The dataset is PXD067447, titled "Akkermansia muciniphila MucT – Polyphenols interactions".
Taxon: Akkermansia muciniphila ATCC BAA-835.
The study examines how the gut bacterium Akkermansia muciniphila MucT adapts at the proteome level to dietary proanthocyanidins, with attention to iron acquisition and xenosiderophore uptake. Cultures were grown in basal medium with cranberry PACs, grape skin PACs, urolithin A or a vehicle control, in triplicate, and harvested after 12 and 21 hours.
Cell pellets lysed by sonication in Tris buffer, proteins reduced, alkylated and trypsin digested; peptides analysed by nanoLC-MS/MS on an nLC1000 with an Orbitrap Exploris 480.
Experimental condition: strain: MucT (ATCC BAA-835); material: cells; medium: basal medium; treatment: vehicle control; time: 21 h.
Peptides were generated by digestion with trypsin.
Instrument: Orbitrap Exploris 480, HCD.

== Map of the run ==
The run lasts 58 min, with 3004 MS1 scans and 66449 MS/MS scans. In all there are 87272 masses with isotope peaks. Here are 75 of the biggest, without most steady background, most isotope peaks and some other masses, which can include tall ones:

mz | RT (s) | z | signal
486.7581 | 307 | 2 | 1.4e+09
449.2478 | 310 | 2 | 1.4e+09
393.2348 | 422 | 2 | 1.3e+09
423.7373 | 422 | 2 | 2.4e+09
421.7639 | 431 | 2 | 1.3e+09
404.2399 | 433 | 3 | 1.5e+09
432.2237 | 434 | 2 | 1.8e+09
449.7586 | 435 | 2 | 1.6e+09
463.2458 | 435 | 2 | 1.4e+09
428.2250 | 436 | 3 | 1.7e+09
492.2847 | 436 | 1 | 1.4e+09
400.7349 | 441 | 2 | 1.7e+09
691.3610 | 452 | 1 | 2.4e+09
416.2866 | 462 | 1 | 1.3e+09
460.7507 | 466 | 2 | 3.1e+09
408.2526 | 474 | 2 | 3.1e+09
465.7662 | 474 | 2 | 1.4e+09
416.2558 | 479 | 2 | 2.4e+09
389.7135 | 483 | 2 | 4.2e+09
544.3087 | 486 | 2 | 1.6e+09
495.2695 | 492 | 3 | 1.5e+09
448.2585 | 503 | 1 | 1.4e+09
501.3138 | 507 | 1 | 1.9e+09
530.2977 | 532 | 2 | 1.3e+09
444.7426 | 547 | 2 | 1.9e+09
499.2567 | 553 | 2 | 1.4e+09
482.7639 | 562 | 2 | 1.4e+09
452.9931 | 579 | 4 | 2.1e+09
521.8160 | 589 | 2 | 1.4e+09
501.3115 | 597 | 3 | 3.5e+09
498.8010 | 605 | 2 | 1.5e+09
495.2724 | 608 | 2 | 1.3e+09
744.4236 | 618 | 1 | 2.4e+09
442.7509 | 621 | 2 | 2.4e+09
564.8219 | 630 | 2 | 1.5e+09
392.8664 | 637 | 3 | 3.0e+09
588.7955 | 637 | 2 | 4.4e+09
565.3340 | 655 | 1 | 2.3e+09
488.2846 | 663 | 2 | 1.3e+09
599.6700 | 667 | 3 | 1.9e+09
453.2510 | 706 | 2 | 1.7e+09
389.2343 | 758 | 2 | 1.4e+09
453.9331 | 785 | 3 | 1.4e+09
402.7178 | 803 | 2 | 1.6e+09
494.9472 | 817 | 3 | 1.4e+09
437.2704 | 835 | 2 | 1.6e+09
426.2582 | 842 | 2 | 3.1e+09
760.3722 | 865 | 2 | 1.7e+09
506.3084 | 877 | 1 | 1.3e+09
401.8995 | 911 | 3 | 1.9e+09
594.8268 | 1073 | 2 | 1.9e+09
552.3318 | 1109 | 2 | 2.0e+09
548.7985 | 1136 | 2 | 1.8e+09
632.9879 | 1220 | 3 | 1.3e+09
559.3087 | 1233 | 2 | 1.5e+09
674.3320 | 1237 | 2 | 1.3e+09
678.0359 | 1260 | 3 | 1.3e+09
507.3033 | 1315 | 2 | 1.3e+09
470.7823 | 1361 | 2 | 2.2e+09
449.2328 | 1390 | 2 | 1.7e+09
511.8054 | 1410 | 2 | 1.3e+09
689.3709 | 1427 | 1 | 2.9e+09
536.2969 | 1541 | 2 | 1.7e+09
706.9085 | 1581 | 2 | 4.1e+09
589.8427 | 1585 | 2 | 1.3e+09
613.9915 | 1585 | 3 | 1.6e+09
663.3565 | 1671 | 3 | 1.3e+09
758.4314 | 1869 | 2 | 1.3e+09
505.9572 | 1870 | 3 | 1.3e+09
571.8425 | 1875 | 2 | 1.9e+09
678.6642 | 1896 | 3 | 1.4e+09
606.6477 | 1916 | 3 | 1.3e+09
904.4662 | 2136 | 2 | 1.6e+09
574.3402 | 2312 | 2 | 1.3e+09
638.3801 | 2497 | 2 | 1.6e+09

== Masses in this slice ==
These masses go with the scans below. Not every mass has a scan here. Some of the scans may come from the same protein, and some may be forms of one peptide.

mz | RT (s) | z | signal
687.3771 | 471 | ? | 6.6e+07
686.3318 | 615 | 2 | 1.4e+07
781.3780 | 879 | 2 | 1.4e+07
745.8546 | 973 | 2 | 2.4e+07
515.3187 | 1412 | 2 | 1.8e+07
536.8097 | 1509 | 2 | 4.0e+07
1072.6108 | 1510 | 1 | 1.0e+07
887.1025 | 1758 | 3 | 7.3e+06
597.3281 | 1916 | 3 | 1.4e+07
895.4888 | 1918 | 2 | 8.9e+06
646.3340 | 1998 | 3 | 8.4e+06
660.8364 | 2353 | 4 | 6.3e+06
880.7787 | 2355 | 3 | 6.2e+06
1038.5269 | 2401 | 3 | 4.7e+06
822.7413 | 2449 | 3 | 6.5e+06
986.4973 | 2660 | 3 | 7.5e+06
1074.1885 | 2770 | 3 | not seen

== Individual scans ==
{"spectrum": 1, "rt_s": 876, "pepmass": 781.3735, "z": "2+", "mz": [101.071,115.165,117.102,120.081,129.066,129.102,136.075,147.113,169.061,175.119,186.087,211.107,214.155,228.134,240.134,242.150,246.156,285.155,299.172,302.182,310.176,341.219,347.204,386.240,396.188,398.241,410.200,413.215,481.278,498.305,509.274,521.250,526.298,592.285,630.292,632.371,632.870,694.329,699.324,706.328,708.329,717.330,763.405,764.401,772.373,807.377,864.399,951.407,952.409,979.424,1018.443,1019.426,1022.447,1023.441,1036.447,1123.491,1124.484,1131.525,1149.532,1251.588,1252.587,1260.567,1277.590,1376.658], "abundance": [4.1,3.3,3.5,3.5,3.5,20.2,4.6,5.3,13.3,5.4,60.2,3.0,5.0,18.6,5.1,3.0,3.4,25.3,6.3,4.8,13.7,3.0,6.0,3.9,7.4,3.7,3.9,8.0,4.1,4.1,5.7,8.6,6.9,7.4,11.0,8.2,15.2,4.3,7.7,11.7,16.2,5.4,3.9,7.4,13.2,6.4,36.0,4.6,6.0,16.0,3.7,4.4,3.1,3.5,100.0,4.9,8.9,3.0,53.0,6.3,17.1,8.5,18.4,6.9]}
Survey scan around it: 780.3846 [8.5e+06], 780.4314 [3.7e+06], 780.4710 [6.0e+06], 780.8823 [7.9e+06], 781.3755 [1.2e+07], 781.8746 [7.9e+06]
Peptide: GQVQLGDGTNAC(pam)TAR
Estimated confidence: 0.90
Peaks accounted for: 101.071 Imm-Q, 169.061 b2-NH3+, 175.119 y1+, 186.087 b2+, 214.155 int QL-CO, 228.134 int QV, 242.150 int QL, 246.156 y2+, 285.155 b3+, 299.172 int QLG, 341.219 int VQL, 347.204 y3+, 396.188 b4-NH3+, 398.241 int VQLG, 413.215 b4+, 498.305 a5+, 509.274 b5-NH3+, 521.250 y4+, 526.298 b5+, 592.285 y5+, 630.292 y12-H2O++, 706.328 y6+, 772.373 parent-H2O++, 807.377 y7+, 864.399 y8+, 979.424 y9+, 1018.443 y10-H2O+, 1019.426 y10-NH3+, 1036.447 y10+, 1131.525 y11-H2O+, 1149.532 y11+, 1260.567 y12-NH3+, 1277.590 y12+, 1376.658 y13+

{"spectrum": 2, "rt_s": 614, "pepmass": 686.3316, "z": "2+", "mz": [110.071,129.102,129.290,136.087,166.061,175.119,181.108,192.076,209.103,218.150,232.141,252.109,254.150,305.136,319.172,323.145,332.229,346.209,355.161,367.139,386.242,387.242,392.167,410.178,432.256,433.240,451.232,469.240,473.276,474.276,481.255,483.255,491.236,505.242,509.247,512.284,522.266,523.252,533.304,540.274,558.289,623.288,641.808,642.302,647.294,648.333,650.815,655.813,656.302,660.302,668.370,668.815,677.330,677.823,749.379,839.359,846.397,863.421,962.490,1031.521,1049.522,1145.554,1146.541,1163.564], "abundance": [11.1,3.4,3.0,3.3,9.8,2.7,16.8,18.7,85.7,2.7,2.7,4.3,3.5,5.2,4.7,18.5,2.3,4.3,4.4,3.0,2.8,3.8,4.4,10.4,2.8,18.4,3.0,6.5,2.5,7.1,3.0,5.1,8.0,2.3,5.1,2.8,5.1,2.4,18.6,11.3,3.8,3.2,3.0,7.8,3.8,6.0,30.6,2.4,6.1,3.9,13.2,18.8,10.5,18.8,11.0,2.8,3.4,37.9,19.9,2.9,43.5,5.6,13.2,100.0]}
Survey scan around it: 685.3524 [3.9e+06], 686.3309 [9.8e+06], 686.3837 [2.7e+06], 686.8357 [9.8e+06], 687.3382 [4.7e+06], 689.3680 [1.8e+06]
Peptide: AHNSVNTDTLSGR
Estimated confidence: 0.99
Peaks accounted for: 110.071 Imm-H, 175.119 y1+, 181.108 a2+, 209.103 b2+, 232.141 y2+, 252.109 int HN, 305.136 b3-H2O+, 319.172 y3+, 323.145 b3+, 392.167 b4-H2O+, 410.178 b4+, 432.256 y4+, 481.255 a5+, 491.236 b5-H2O+, 509.247 b5+, 533.304 y5+, 623.288 b6+, 641.808 y12-H2O++, 642.302 y12-NH3++, 648.333 y6+, 650.815 y12++, 677.330 parent-H2O++, 677.823 parent-NH3++, 749.379 y7+, 839.359 b8+, 846.397 y8-NH3+, 863.421 y8+, 962.490 y9+, 1049.522 y10+, 1145.554 y11-H2O+, 1146.541 y11-NH3+, 1163.564 y11+

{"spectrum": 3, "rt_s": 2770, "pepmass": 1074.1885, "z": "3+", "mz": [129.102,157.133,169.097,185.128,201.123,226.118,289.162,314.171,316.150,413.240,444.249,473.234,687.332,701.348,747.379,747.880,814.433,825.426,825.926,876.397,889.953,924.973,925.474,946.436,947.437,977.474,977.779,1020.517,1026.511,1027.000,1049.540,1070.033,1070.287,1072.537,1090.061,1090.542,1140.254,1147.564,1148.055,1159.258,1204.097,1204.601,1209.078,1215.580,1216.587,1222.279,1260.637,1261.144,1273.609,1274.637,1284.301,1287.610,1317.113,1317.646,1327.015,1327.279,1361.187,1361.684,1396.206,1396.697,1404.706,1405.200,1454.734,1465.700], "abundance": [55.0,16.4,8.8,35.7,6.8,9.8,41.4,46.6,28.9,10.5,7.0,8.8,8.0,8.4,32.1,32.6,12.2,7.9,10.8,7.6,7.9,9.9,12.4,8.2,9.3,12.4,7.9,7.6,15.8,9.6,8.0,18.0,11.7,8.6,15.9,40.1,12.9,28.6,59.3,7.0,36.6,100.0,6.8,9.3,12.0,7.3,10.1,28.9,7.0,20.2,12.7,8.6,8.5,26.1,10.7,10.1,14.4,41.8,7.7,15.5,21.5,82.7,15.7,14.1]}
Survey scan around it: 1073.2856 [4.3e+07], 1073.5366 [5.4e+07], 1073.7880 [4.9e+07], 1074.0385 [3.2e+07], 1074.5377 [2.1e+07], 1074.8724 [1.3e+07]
Peptide: no confident match
Part of the spectrum fits: LAEVSSNIIDQCVAQGVPFGREYGGLLDNR (3+), giving 185.128 b2+, 289.162 y2+, 314.171 b3+, 413.240 b4+, 701.348 b7+, 814.433 b8+, 1273.609 b12+, 1396.697 y12+

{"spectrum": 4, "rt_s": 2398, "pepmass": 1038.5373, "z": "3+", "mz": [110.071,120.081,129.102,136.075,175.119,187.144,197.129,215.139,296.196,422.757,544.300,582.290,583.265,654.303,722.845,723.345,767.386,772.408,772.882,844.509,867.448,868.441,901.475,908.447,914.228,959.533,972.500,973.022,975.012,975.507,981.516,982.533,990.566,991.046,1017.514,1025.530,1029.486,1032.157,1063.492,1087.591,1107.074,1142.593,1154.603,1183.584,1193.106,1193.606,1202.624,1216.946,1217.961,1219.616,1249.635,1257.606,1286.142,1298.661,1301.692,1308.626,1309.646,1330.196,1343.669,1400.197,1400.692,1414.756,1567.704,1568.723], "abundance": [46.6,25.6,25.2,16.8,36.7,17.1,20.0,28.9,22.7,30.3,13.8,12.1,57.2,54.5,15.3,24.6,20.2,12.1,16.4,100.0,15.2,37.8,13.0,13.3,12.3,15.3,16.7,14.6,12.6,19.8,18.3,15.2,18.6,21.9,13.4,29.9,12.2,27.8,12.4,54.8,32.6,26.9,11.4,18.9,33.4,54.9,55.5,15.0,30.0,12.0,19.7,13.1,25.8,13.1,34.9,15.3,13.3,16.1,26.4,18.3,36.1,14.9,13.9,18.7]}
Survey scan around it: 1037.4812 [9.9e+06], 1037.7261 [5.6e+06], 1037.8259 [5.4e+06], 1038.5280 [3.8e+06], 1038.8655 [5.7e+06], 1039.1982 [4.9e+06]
Peptide: LTVNNGETAYTFTGTGALVDGADPMSLIKR isolated at M+1
Estimated confidence: 0.60
Other possibilities: LTVNN(deam)GETAYTFTGTGALVDGADPMSLIKR, probability 0.30
Deamidation and a 13C precursor both add about 1 Da.
Peaks accounted for under the best match: 120.081 Imm-F, 136.075 Imm-Y, 175.119 y1+, 187.144 a2+, 197.129 b2-H2O+, 215.139 b2+, 296.196 b3-H2O+, 422.757 y7++, 544.300 y10++, 582.290 b6-NH3+, 844.509 y7+, 901.475 y18++, 959.533 y8+, 975.012 y19++, 975.507 y19++ isotope, 1025.530 y20++, 1063.492 b10+, 1087.591 y10+, 1107.074 y21++, 1142.593 y22++, 1193.106 y23++, 1193.606 y23++ isotope, 1202.624 y11+, 1286.142 y25++, 1301.692 y12+, 1400.197 y27++, 1400.692 y27++ isotope, 1414.756 y13+

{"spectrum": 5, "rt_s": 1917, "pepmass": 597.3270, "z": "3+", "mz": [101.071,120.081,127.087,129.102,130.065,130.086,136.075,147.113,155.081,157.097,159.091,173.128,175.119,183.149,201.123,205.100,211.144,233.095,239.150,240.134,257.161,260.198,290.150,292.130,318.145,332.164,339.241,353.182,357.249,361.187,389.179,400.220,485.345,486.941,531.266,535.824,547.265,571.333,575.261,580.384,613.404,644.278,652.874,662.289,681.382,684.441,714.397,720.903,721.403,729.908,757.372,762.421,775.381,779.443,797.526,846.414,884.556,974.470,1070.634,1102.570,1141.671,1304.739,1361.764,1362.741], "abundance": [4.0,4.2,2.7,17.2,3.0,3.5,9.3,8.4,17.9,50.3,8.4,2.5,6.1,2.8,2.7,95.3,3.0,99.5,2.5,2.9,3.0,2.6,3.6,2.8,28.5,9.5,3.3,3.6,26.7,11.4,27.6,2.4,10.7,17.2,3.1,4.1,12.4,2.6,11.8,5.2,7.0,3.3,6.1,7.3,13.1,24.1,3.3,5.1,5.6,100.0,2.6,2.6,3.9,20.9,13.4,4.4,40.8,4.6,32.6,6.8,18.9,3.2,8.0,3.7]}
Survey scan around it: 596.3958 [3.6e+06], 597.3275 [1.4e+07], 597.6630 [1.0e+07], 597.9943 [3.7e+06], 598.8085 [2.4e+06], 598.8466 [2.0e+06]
Peptide: TMVPGYAWSLAQKPLK
Estimated confidence: 0.99
Peaks accounted for: 101.071 Imm-Q, 127.087 int PG-CO, 129.102 y1-H2O+, 130.086 y1-NH3+, 136.075 Imm-Y, 147.113 y1+, 155.081 int PG, 159.091 Imm-W, 173.128 int SL-CO, 183.149 int PL-CO, 201.123 int SL, 205.100 a2+, 211.144 int PL, 233.095 b2+, 257.161 int QK, 260.198 y2+, 292.130 int GYA, 318.145 int PGY, 332.164 b3+, 339.241 y3-H2O+, 357.249 y3+, 389.179 int PGYA, 400.220 int SLAQ, 485.345 y4+, 486.941 y13+++, 535.824 y9++, 571.333 y10++, 575.261 int PGYAW, 613.404 y5+, 652.874 y11++, 662.289 int PGYAWS, 681.382 y12++, 684.441 y6+, 720.903 y13-H2O++, 721.403 y13-NH3++, 729.908 y13++, 757.372 b14-NH3++, 779.443 y14++, 797.526 y7+, 884.556 y8+, 1070.634 y9+, 1141.671 y10+, 1304.739 y11+, 1361.764 y12+

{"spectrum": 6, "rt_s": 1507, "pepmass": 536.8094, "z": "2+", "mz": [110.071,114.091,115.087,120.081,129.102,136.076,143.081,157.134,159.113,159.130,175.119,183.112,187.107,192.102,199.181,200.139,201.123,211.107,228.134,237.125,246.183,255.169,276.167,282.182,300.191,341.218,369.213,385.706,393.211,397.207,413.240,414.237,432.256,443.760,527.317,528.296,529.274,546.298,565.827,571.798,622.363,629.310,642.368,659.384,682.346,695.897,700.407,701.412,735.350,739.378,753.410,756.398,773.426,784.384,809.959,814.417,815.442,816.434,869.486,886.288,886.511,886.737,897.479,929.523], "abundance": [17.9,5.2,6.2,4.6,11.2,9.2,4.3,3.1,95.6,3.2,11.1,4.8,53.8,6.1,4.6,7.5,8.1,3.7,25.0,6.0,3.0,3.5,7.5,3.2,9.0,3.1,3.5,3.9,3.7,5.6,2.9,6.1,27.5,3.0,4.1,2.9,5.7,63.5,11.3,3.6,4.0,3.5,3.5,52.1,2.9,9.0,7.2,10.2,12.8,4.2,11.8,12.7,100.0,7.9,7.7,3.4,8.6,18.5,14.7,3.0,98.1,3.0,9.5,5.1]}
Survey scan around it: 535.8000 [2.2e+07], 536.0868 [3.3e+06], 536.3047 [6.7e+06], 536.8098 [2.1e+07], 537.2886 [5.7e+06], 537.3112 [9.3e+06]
Peptide: SVLNLNGVTR
Estimated confidence: 0.99
Peaks accounted for: 159.113 a2+, 175.119 y1+, 183.112 int VT-H2O, 187.107 b2+, 200.139 int LN-CO, 201.123 int VT, 228.134 int LN, 276.167 y2+, 282.182 b3-H2O+, 300.191 b3+, 341.218 int LNL, 397.207 b4-NH3+, 414.237 b4+, 432.256 y4+, 443.760 y8++, 527.317 b5+, 528.296 parent-NH3++, 529.274 y5-NH3+, 546.298 y5+, 659.384 y6+, 756.398 y7-NH3+, 773.426 y7+, 869.486 y8-NH3+, 886.511 y8+

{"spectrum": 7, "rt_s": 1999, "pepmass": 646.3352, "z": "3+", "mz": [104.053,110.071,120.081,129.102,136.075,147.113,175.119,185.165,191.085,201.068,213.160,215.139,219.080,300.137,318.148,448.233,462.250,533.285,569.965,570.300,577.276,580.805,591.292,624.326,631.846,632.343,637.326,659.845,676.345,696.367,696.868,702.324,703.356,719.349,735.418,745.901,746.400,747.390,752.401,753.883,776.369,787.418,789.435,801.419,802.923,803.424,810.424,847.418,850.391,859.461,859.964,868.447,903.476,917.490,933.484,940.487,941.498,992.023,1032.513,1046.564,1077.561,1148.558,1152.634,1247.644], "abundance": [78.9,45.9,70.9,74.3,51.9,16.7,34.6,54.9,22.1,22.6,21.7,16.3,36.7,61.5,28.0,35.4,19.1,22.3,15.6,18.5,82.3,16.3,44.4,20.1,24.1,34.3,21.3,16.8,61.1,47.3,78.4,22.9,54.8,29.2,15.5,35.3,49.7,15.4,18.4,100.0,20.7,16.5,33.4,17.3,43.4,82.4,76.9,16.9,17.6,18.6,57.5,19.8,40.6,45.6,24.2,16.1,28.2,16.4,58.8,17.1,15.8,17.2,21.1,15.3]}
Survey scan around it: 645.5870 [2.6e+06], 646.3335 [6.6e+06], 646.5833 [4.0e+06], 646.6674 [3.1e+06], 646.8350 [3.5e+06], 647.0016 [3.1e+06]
Peptide: MSVLTSASKDGALVEAVCR
Estimated confidence: 0.99
Peaks accounted for: 104.053 Imm-M, 175.119 y1+, 185.165 int VL-CO, 191.085 a2+, 201.068 b2-H2O+, 213.160 int VL, 215.139 int LT, 219.080 b2+, 300.137 b3-H2O+, 318.148 b3+, 448.233 y4+, 577.276 y5+, 580.805 y11++, 624.326 y12++, 659.845 y13++, 676.345 y6+, 703.356 y14++, 753.883 y15++, 789.435 y7+, 801.419 y16-H2O++, 810.424 y16++, 859.964 y17++, 903.476 y18++, 917.490 y9+, 1032.513 y10+, 1148.558 b12+, 1247.644 y12+

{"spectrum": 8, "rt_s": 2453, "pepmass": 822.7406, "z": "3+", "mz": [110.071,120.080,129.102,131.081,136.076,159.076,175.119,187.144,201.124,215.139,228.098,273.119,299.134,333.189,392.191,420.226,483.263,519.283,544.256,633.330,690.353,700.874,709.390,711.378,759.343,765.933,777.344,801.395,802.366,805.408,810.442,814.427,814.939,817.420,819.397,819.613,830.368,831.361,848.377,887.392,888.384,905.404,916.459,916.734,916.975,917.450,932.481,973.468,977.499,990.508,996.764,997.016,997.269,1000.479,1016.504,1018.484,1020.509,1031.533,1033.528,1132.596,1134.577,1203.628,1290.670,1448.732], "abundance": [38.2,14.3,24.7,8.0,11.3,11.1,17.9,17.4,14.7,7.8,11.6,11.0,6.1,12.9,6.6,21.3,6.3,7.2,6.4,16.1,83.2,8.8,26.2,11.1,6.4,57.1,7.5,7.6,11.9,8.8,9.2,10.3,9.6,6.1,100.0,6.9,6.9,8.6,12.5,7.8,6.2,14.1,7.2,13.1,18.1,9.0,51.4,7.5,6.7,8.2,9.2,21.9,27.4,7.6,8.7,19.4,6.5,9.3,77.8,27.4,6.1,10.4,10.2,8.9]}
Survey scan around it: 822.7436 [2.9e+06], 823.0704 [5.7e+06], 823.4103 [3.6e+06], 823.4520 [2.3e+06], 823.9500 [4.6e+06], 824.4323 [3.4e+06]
Peptide: SANFEDLAGISASAVTIEGNVSSAR
Estimated confidence: 0.99
Peaks accounted for: 120.080 Imm-F, 131.081 a2+, 159.076 b2+, 175.119 y1+, 187.144 int TI-CO, 201.124 int IS, 215.139 int TI, 273.119 b3+, 333.189 y3+, 420.226 y4+, 519.283 y5+, 633.330 y6+, 690.353 y7+, 777.344 b7+, 801.395 y8-H2O+, 802.366 y8-NH3+, 819.397 y8+, 830.368 b8-H2O+, 831.361 b8-NH3+, 848.377 b8+, 887.392 b9-H2O+, 888.384 b9-NH3+, 905.404 b9+, 932.481 y9+, 1000.479 b10-H2O+, 1016.504 y10-NH3+, 1018.484 b10+, 1033.528 y10+, 1132.596 y11+, 1203.628 y12+, 1290.670 y13+, 1448.732 y15+

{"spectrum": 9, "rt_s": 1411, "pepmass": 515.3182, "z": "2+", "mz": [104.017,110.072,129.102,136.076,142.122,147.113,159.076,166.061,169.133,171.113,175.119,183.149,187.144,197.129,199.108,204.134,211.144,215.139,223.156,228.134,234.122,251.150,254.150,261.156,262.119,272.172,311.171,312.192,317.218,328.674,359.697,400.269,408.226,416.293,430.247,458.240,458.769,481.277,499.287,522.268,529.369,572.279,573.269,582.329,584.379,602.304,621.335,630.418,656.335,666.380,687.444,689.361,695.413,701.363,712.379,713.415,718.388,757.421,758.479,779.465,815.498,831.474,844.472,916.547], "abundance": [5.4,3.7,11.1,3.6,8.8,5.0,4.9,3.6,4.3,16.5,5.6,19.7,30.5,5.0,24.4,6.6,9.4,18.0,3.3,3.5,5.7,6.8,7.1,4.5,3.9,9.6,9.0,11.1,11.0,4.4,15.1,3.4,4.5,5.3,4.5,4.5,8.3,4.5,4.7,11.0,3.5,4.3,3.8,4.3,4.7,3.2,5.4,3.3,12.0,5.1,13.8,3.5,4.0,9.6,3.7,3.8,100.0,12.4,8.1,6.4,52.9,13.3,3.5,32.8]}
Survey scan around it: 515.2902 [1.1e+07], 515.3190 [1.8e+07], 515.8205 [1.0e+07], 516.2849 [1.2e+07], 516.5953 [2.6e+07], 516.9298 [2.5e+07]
Peptide: ITGAGTLVLGK
Estimated confidence: 0.99
Peaks accounted for: 129.102 y1-H2O+, 147.113 y1+, 187.144 a2+, 197.129 b2-H2O+, 204.134 y2+, 215.139 b2+, 254.150 b3-H2O+, 317.218 y3+, 529.369 y5+, 630.418 y6+, 687.444 y7+, 695.413 b8-H2O+, 713.415 b8+, 758.479 y8+, 815.498 y9+, 916.547 y10+
Apparently also in the isolation window: TPIPVNFNK (2+), giving 199.108 b2+, 261.156 y2+, 312.192 b3+, 408.226 y3+, 522.268 y4+, 621.335 y5+, 718.388 y6+, 831.474 y7+

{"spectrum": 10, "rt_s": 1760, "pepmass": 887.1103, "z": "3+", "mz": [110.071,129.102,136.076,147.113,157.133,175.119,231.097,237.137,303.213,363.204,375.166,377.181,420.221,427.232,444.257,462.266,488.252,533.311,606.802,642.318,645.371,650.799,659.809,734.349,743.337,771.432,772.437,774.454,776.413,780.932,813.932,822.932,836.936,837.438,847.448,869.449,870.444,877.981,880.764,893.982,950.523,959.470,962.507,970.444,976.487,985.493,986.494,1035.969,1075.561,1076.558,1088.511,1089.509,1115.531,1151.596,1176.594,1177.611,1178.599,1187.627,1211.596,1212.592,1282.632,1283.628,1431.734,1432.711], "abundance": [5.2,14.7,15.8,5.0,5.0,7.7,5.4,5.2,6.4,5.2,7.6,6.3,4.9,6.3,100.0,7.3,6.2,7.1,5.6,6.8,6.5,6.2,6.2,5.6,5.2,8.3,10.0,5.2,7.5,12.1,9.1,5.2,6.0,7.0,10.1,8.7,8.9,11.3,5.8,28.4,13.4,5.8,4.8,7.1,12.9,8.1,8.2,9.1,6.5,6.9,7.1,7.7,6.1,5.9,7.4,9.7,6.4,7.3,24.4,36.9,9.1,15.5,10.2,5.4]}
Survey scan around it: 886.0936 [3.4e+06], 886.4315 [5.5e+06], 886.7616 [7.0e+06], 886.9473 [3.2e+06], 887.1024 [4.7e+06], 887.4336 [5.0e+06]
Peptide: VNTNGNHVSWAAYTQELGDKDIVK
Estimated confidence: 0.60
Other possibilities: VPAM(ox)QEPILRLSGYEAYNHTPEK, probability 0.05
More than one peptide fits the precursor and some of the fragments.
Peaks accounted for under the best match: 110.071 Imm-H, 129.102 y1-H2O+, 136.076 Imm-Y, 147.113 y1+, 444.257 y8++

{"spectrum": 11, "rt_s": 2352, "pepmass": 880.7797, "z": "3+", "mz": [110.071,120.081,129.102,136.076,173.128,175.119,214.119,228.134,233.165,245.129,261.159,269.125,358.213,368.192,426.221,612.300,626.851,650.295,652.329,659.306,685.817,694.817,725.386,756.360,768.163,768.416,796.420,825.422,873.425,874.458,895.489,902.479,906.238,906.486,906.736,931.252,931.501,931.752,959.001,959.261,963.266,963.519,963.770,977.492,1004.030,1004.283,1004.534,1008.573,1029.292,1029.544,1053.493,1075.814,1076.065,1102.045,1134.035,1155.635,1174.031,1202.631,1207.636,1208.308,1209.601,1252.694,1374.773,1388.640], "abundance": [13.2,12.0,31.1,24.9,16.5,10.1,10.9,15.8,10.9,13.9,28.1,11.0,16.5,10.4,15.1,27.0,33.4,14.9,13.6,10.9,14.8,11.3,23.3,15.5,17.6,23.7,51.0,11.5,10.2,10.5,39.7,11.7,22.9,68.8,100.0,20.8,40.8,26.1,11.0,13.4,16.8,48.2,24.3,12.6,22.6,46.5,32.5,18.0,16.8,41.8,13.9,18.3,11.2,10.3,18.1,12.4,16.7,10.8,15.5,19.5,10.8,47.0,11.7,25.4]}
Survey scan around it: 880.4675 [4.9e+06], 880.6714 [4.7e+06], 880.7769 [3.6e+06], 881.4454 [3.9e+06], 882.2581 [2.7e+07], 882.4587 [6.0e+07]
Peptide: SIKEEHDDVYTAPFLVALWHNR
Estimated confidence: 0.99
Peaks accounted for: 110.071 Imm-H, 120.081 Imm-F, 136.076 Imm-Y, 173.128 a2+, 175.119 y1+, 358.213 int PFL, 426.221 y3+, 612.300 y4+, 626.851 y10++, 650.295 b11-H2O++, 659.306 b11++, 685.817 b12-H2O++, 694.817 b12++, 725.386 y5+, 796.420 y6+, 873.425 b15++, 895.489 y7+, 1008.573 y8+, 1053.493 b9+, 1155.635 y9+, 1252.694 y10+, 1388.640 b12+

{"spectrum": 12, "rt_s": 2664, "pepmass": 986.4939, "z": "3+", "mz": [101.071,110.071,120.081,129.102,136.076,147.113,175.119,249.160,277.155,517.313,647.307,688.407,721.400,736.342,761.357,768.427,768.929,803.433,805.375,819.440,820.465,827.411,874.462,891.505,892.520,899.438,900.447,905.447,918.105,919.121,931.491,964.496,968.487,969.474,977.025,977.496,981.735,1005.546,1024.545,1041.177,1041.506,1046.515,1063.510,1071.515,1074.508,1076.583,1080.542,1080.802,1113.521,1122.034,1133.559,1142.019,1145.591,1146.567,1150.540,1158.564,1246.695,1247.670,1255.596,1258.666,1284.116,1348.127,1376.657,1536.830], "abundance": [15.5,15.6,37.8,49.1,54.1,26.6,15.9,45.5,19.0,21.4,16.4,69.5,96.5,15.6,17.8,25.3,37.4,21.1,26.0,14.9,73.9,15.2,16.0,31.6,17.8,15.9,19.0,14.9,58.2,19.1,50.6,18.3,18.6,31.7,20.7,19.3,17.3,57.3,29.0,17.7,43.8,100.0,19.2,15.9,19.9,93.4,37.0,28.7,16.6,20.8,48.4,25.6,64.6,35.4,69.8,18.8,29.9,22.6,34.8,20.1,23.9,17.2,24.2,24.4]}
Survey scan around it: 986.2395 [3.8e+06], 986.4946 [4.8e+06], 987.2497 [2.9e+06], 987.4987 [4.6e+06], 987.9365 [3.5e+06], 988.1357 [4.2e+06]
Peptide: LTVNNGETAYTFTGTGALVDGADPMSLIK isolated at M+1
Estimated confidence: 0.90
Peaks accounted for: 120.081 Imm-F, 129.102 y1-H2O+, 136.076 Imm-Y, 147.113 y1+, 688.407 y6+, 803.433 y7+, 874.462 y8+, 900.447 b9+, 931.491 y9+, 1046.515 y10+, 1063.510 b10+, 1145.591 y11+, 1258.666 y12+

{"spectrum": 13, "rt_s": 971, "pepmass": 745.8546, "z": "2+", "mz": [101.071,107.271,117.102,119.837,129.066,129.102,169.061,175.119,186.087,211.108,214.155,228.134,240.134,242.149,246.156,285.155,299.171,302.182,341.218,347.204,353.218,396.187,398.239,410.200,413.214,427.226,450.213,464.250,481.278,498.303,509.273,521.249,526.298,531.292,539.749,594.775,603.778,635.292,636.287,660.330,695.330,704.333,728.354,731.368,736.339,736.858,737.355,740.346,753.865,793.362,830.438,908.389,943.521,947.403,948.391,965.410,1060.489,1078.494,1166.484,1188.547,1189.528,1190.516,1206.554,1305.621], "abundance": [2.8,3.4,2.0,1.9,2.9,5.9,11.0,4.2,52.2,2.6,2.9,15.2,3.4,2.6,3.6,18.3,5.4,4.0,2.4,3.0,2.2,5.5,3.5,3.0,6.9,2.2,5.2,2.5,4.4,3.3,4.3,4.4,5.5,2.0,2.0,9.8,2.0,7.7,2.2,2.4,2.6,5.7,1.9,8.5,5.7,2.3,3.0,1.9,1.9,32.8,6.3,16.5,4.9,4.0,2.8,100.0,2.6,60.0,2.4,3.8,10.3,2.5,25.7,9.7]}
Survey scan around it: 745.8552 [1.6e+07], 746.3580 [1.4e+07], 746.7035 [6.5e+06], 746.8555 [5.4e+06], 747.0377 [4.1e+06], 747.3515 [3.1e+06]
Relative to scan 1, this peptide measures about 71.04 Da lighter. Recurring here: that scan's b2+, b3+, b4+, b5+, y1+, y2+ and y3+. Shifted by that mass: scan 1's y4+ to 450.213, y5+ to 521.249, y6+ to 635.292, y7+ to 736.339, y8+ to 793.362.
Peptide: GQVQLGDGTNACTAR
Estimated confidence: 0.99
Peaks accounted for: 101.071 Imm-Q, 169.061 b2-NH3+, 175.119 y1+, 186.087 b2+, 214.155 int QL-CO, 228.134 int QV, 242.149 int QL, 246.156 y2+, 285.155 b3+, 299.171 int QLG, 341.218 int VQL, 347.204 y3+, 396.187 b4-NH3+, 398.239 int VQLG, 413.214 b4+, 450.213 y4+, 498.303 a5+, 509.273 b5-NH3+, 521.249 y5+, 526.298 b5+, 539.749 y11++, 594.775 y12-H2O++, 603.778 y12++, 635.292 y6+, 736.339 y7+, 793.362 y8+, 908.389 y9+, 947.403 y10-H2O+, 948.391 y10-NH3+, 965.410 y10+, 1060.489 y11-H2O+, 1078.494 y11+, 1188.547 y12-H2O+, 1189.528 y12-NH3+, 1206.554 y12+, 1305.621 y13+
Apparently also in the isolation window: GSGDRYGQNSSGKLVAEGVEAR (3+), giving 531.292 y5+, 660.330 y6+, 731.368 y7+, 830.438 y8+, 943.521 y9+, 1166.484 b12+

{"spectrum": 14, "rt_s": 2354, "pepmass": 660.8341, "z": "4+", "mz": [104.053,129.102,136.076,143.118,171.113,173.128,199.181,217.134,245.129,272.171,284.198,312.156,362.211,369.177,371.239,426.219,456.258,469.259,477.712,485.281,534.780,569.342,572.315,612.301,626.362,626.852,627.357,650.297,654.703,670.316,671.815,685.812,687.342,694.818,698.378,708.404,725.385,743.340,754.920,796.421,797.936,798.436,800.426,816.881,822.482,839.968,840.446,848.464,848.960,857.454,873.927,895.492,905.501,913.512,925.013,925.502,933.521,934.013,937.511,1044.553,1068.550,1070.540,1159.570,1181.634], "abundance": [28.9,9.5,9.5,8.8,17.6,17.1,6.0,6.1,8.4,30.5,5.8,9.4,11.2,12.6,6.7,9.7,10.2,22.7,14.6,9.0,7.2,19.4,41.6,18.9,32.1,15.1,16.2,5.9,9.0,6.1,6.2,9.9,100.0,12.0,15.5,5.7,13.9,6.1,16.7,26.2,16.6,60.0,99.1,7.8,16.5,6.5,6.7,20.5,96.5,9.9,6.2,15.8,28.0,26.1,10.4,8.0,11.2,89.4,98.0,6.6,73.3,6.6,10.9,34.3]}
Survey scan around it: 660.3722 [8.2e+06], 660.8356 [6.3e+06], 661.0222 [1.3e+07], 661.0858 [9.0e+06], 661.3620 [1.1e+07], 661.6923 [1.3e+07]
Same neutral mass as scan 11, at another charge and at about the same time. Recurring here: that scan's b12++, y3+, y4+, y5+, y6+, y7+ and y10++.
Peptide: SIKEEHDDVYTAPFLVALWHNR
Estimated confidence: 0.90
Peaks accounted for: 136.076 Imm-Y, 173.128 a2+, 426.219 y3+, 477.712 b8++, 612.301 y4+, 626.852 y10++, 627.357 y10++ isotope, 650.297 b11-H2O++, 685.812 b12-H2O++, 694.818 b12++, 725.385 y5+, 743.340 b13++, 796.421 y6+, 816.881 b14++, 895.492 y7+
Apparently also in the isolation window: RGIEIGPVDMLIDSNVPR (3+), giving 272.171 y2+, 371.239 y3+, 456.258 b4+, 485.281 y4+, 569.342 b5+, 572.315 y5+, 626.362 b6+, 687.342 y6+, 800.426 y7+, 822.482 b8+, 913.512 y8+, 937.511 b9+, 1044.553 y9+, 1068.550 b10+, 1159.570 y10+, 1181.634 b11+

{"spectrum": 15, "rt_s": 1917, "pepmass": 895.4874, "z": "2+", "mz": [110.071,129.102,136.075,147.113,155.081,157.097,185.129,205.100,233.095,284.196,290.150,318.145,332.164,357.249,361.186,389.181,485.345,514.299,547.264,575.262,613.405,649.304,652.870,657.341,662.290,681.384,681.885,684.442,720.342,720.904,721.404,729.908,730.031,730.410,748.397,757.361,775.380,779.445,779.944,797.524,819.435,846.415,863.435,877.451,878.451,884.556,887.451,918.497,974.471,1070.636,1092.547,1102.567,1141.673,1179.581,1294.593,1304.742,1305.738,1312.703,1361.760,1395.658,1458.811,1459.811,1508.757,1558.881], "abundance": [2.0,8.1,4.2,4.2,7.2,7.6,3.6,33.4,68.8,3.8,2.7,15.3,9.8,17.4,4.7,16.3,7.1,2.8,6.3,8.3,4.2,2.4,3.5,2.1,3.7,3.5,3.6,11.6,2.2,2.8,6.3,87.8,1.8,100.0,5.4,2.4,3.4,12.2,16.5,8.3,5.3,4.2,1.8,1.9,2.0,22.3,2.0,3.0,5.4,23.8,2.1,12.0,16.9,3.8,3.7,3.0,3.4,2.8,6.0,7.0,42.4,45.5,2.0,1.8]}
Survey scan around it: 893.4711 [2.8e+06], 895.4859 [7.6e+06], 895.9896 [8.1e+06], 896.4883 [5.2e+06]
The same neutral mass as scan 5, in a different charge state and at about the same time. Shared peaks include that scan's y9+, y10+, y11+, y11++, y12+, y12++, y13++ and y14++.
Peptide: TMVPGYAWSLAQKPLK
Estimated confidence: 0.99
Peaks accounted for: 129.102 y1-H2O+, 136.075 Imm-Y, 147.113 y1+, 155.081 int PG, 185.129 int LA, 205.100 a2+, 233.095 b2+, 318.145 int PGY, 332.164 b3+, 357.249 y3+, 389.181 int PGYA, 485.345 y4+, 575.262 int PGYAW, 613.405 y5+, 649.304 b6+, 652.870 y11++, 662.290 int PGYAWS, 681.384 y12++, 681.885 y12++ isotope, 684.442 y6+, 720.342 b7+, 720.904 y13-H2O++, 729.908 y13++, 730.410 y13++ isotope, 779.445 y14++, 779.944 y14++ isotope, 797.524 y7+, 884.556 y8+, 1070.636 y9+, 1141.673 y10+, 1304.742 y11+, 1305.738 y11+ isotope, 1361.760 y12+, 1458.811 y13+, 1459.811 y13+ isotope

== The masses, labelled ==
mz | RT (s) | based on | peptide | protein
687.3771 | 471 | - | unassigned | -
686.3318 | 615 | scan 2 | AHNSVNTDTLSGR | Outer membrane autotransporter barrel domain protein (B2UPE4)
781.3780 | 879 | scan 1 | GQVQLGDGTNAC(pam)TAR | Outer membrane autotransporter barrel domain protein (B2UPE4)
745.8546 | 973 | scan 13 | GQVQLGDGTNACTAR | Outer membrane autotransporter barrel domain protein (B2UPE4)
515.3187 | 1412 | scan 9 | ITGAGTLVLGK | Outer membrane autotransporter barrel domain protein (B2UPE4)
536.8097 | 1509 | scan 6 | SVLNLNGVTR | Outer membrane autotransporter barrel domain protein (B2UPE4)
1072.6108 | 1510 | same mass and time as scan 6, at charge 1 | SVLNLNGVTR | Outer membrane autotransporter barrel domain protein (B2UPE4)
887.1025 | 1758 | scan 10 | VNTNGNHVSWAAYTQELGDKDIVK (uncertain) | Outer membrane autotransporter barrel domain protein (B2UPE4), if the peptide is right
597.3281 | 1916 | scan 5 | TMVPGYAWSLAQKPLK | DUF374 domain-containing protein (B2UM16)
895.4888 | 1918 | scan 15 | TMVPGYAWSLAQKPLK | DUF374 domain-containing protein (B2UM16)
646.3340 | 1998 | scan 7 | MSVLTSASKDGALVEAVCR | DUF374 domain-containing protein (B2UM16)
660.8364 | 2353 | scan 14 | SIKEEHDDVYTAPFLVALWHNR | DUF374 domain-containing protein (B2UM16)
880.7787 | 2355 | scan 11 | SIKEEHDDVYTAPFLVALWHNR | DUF374 domain-containing protein (B2UM16)
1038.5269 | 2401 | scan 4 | LTVNNGETAYTFTGTGALVDGADPMSLIKR isolated at M+1 (uncertain) | Outer membrane autotransporter barrel domain protein (B2UPE4)
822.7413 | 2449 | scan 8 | SANFEDLAGISASAVTIEGNVSSAR | Outer membrane autotransporter barrel domain protein (B2UPE4)
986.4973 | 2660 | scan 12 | LTVNNGETAYTFTGTGALVDGADPMSLIK isolated at M+1 | Outer membrane autotransporter barrel domain protein (B2UPE4)
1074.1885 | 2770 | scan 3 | unassigned | -

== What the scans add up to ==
- Scans 1, 2, 4, 6, 8, 9, 12 and 13: 7 peptides of Outer membrane autotransporter barrel domain protein (Amuc_0584, B2UPE4). These scans cover residues 259-273, 519-528, 755-809 and 989-1012 of its 2302 residues. Scan 10 may belong here too.
- Scans 5, 7, 11, 14 and 15: 3 peptides of DUF374 domain-containing protein (Amuc_1640, B2UM16). These scans cover residues 42-98 of its 242 residues.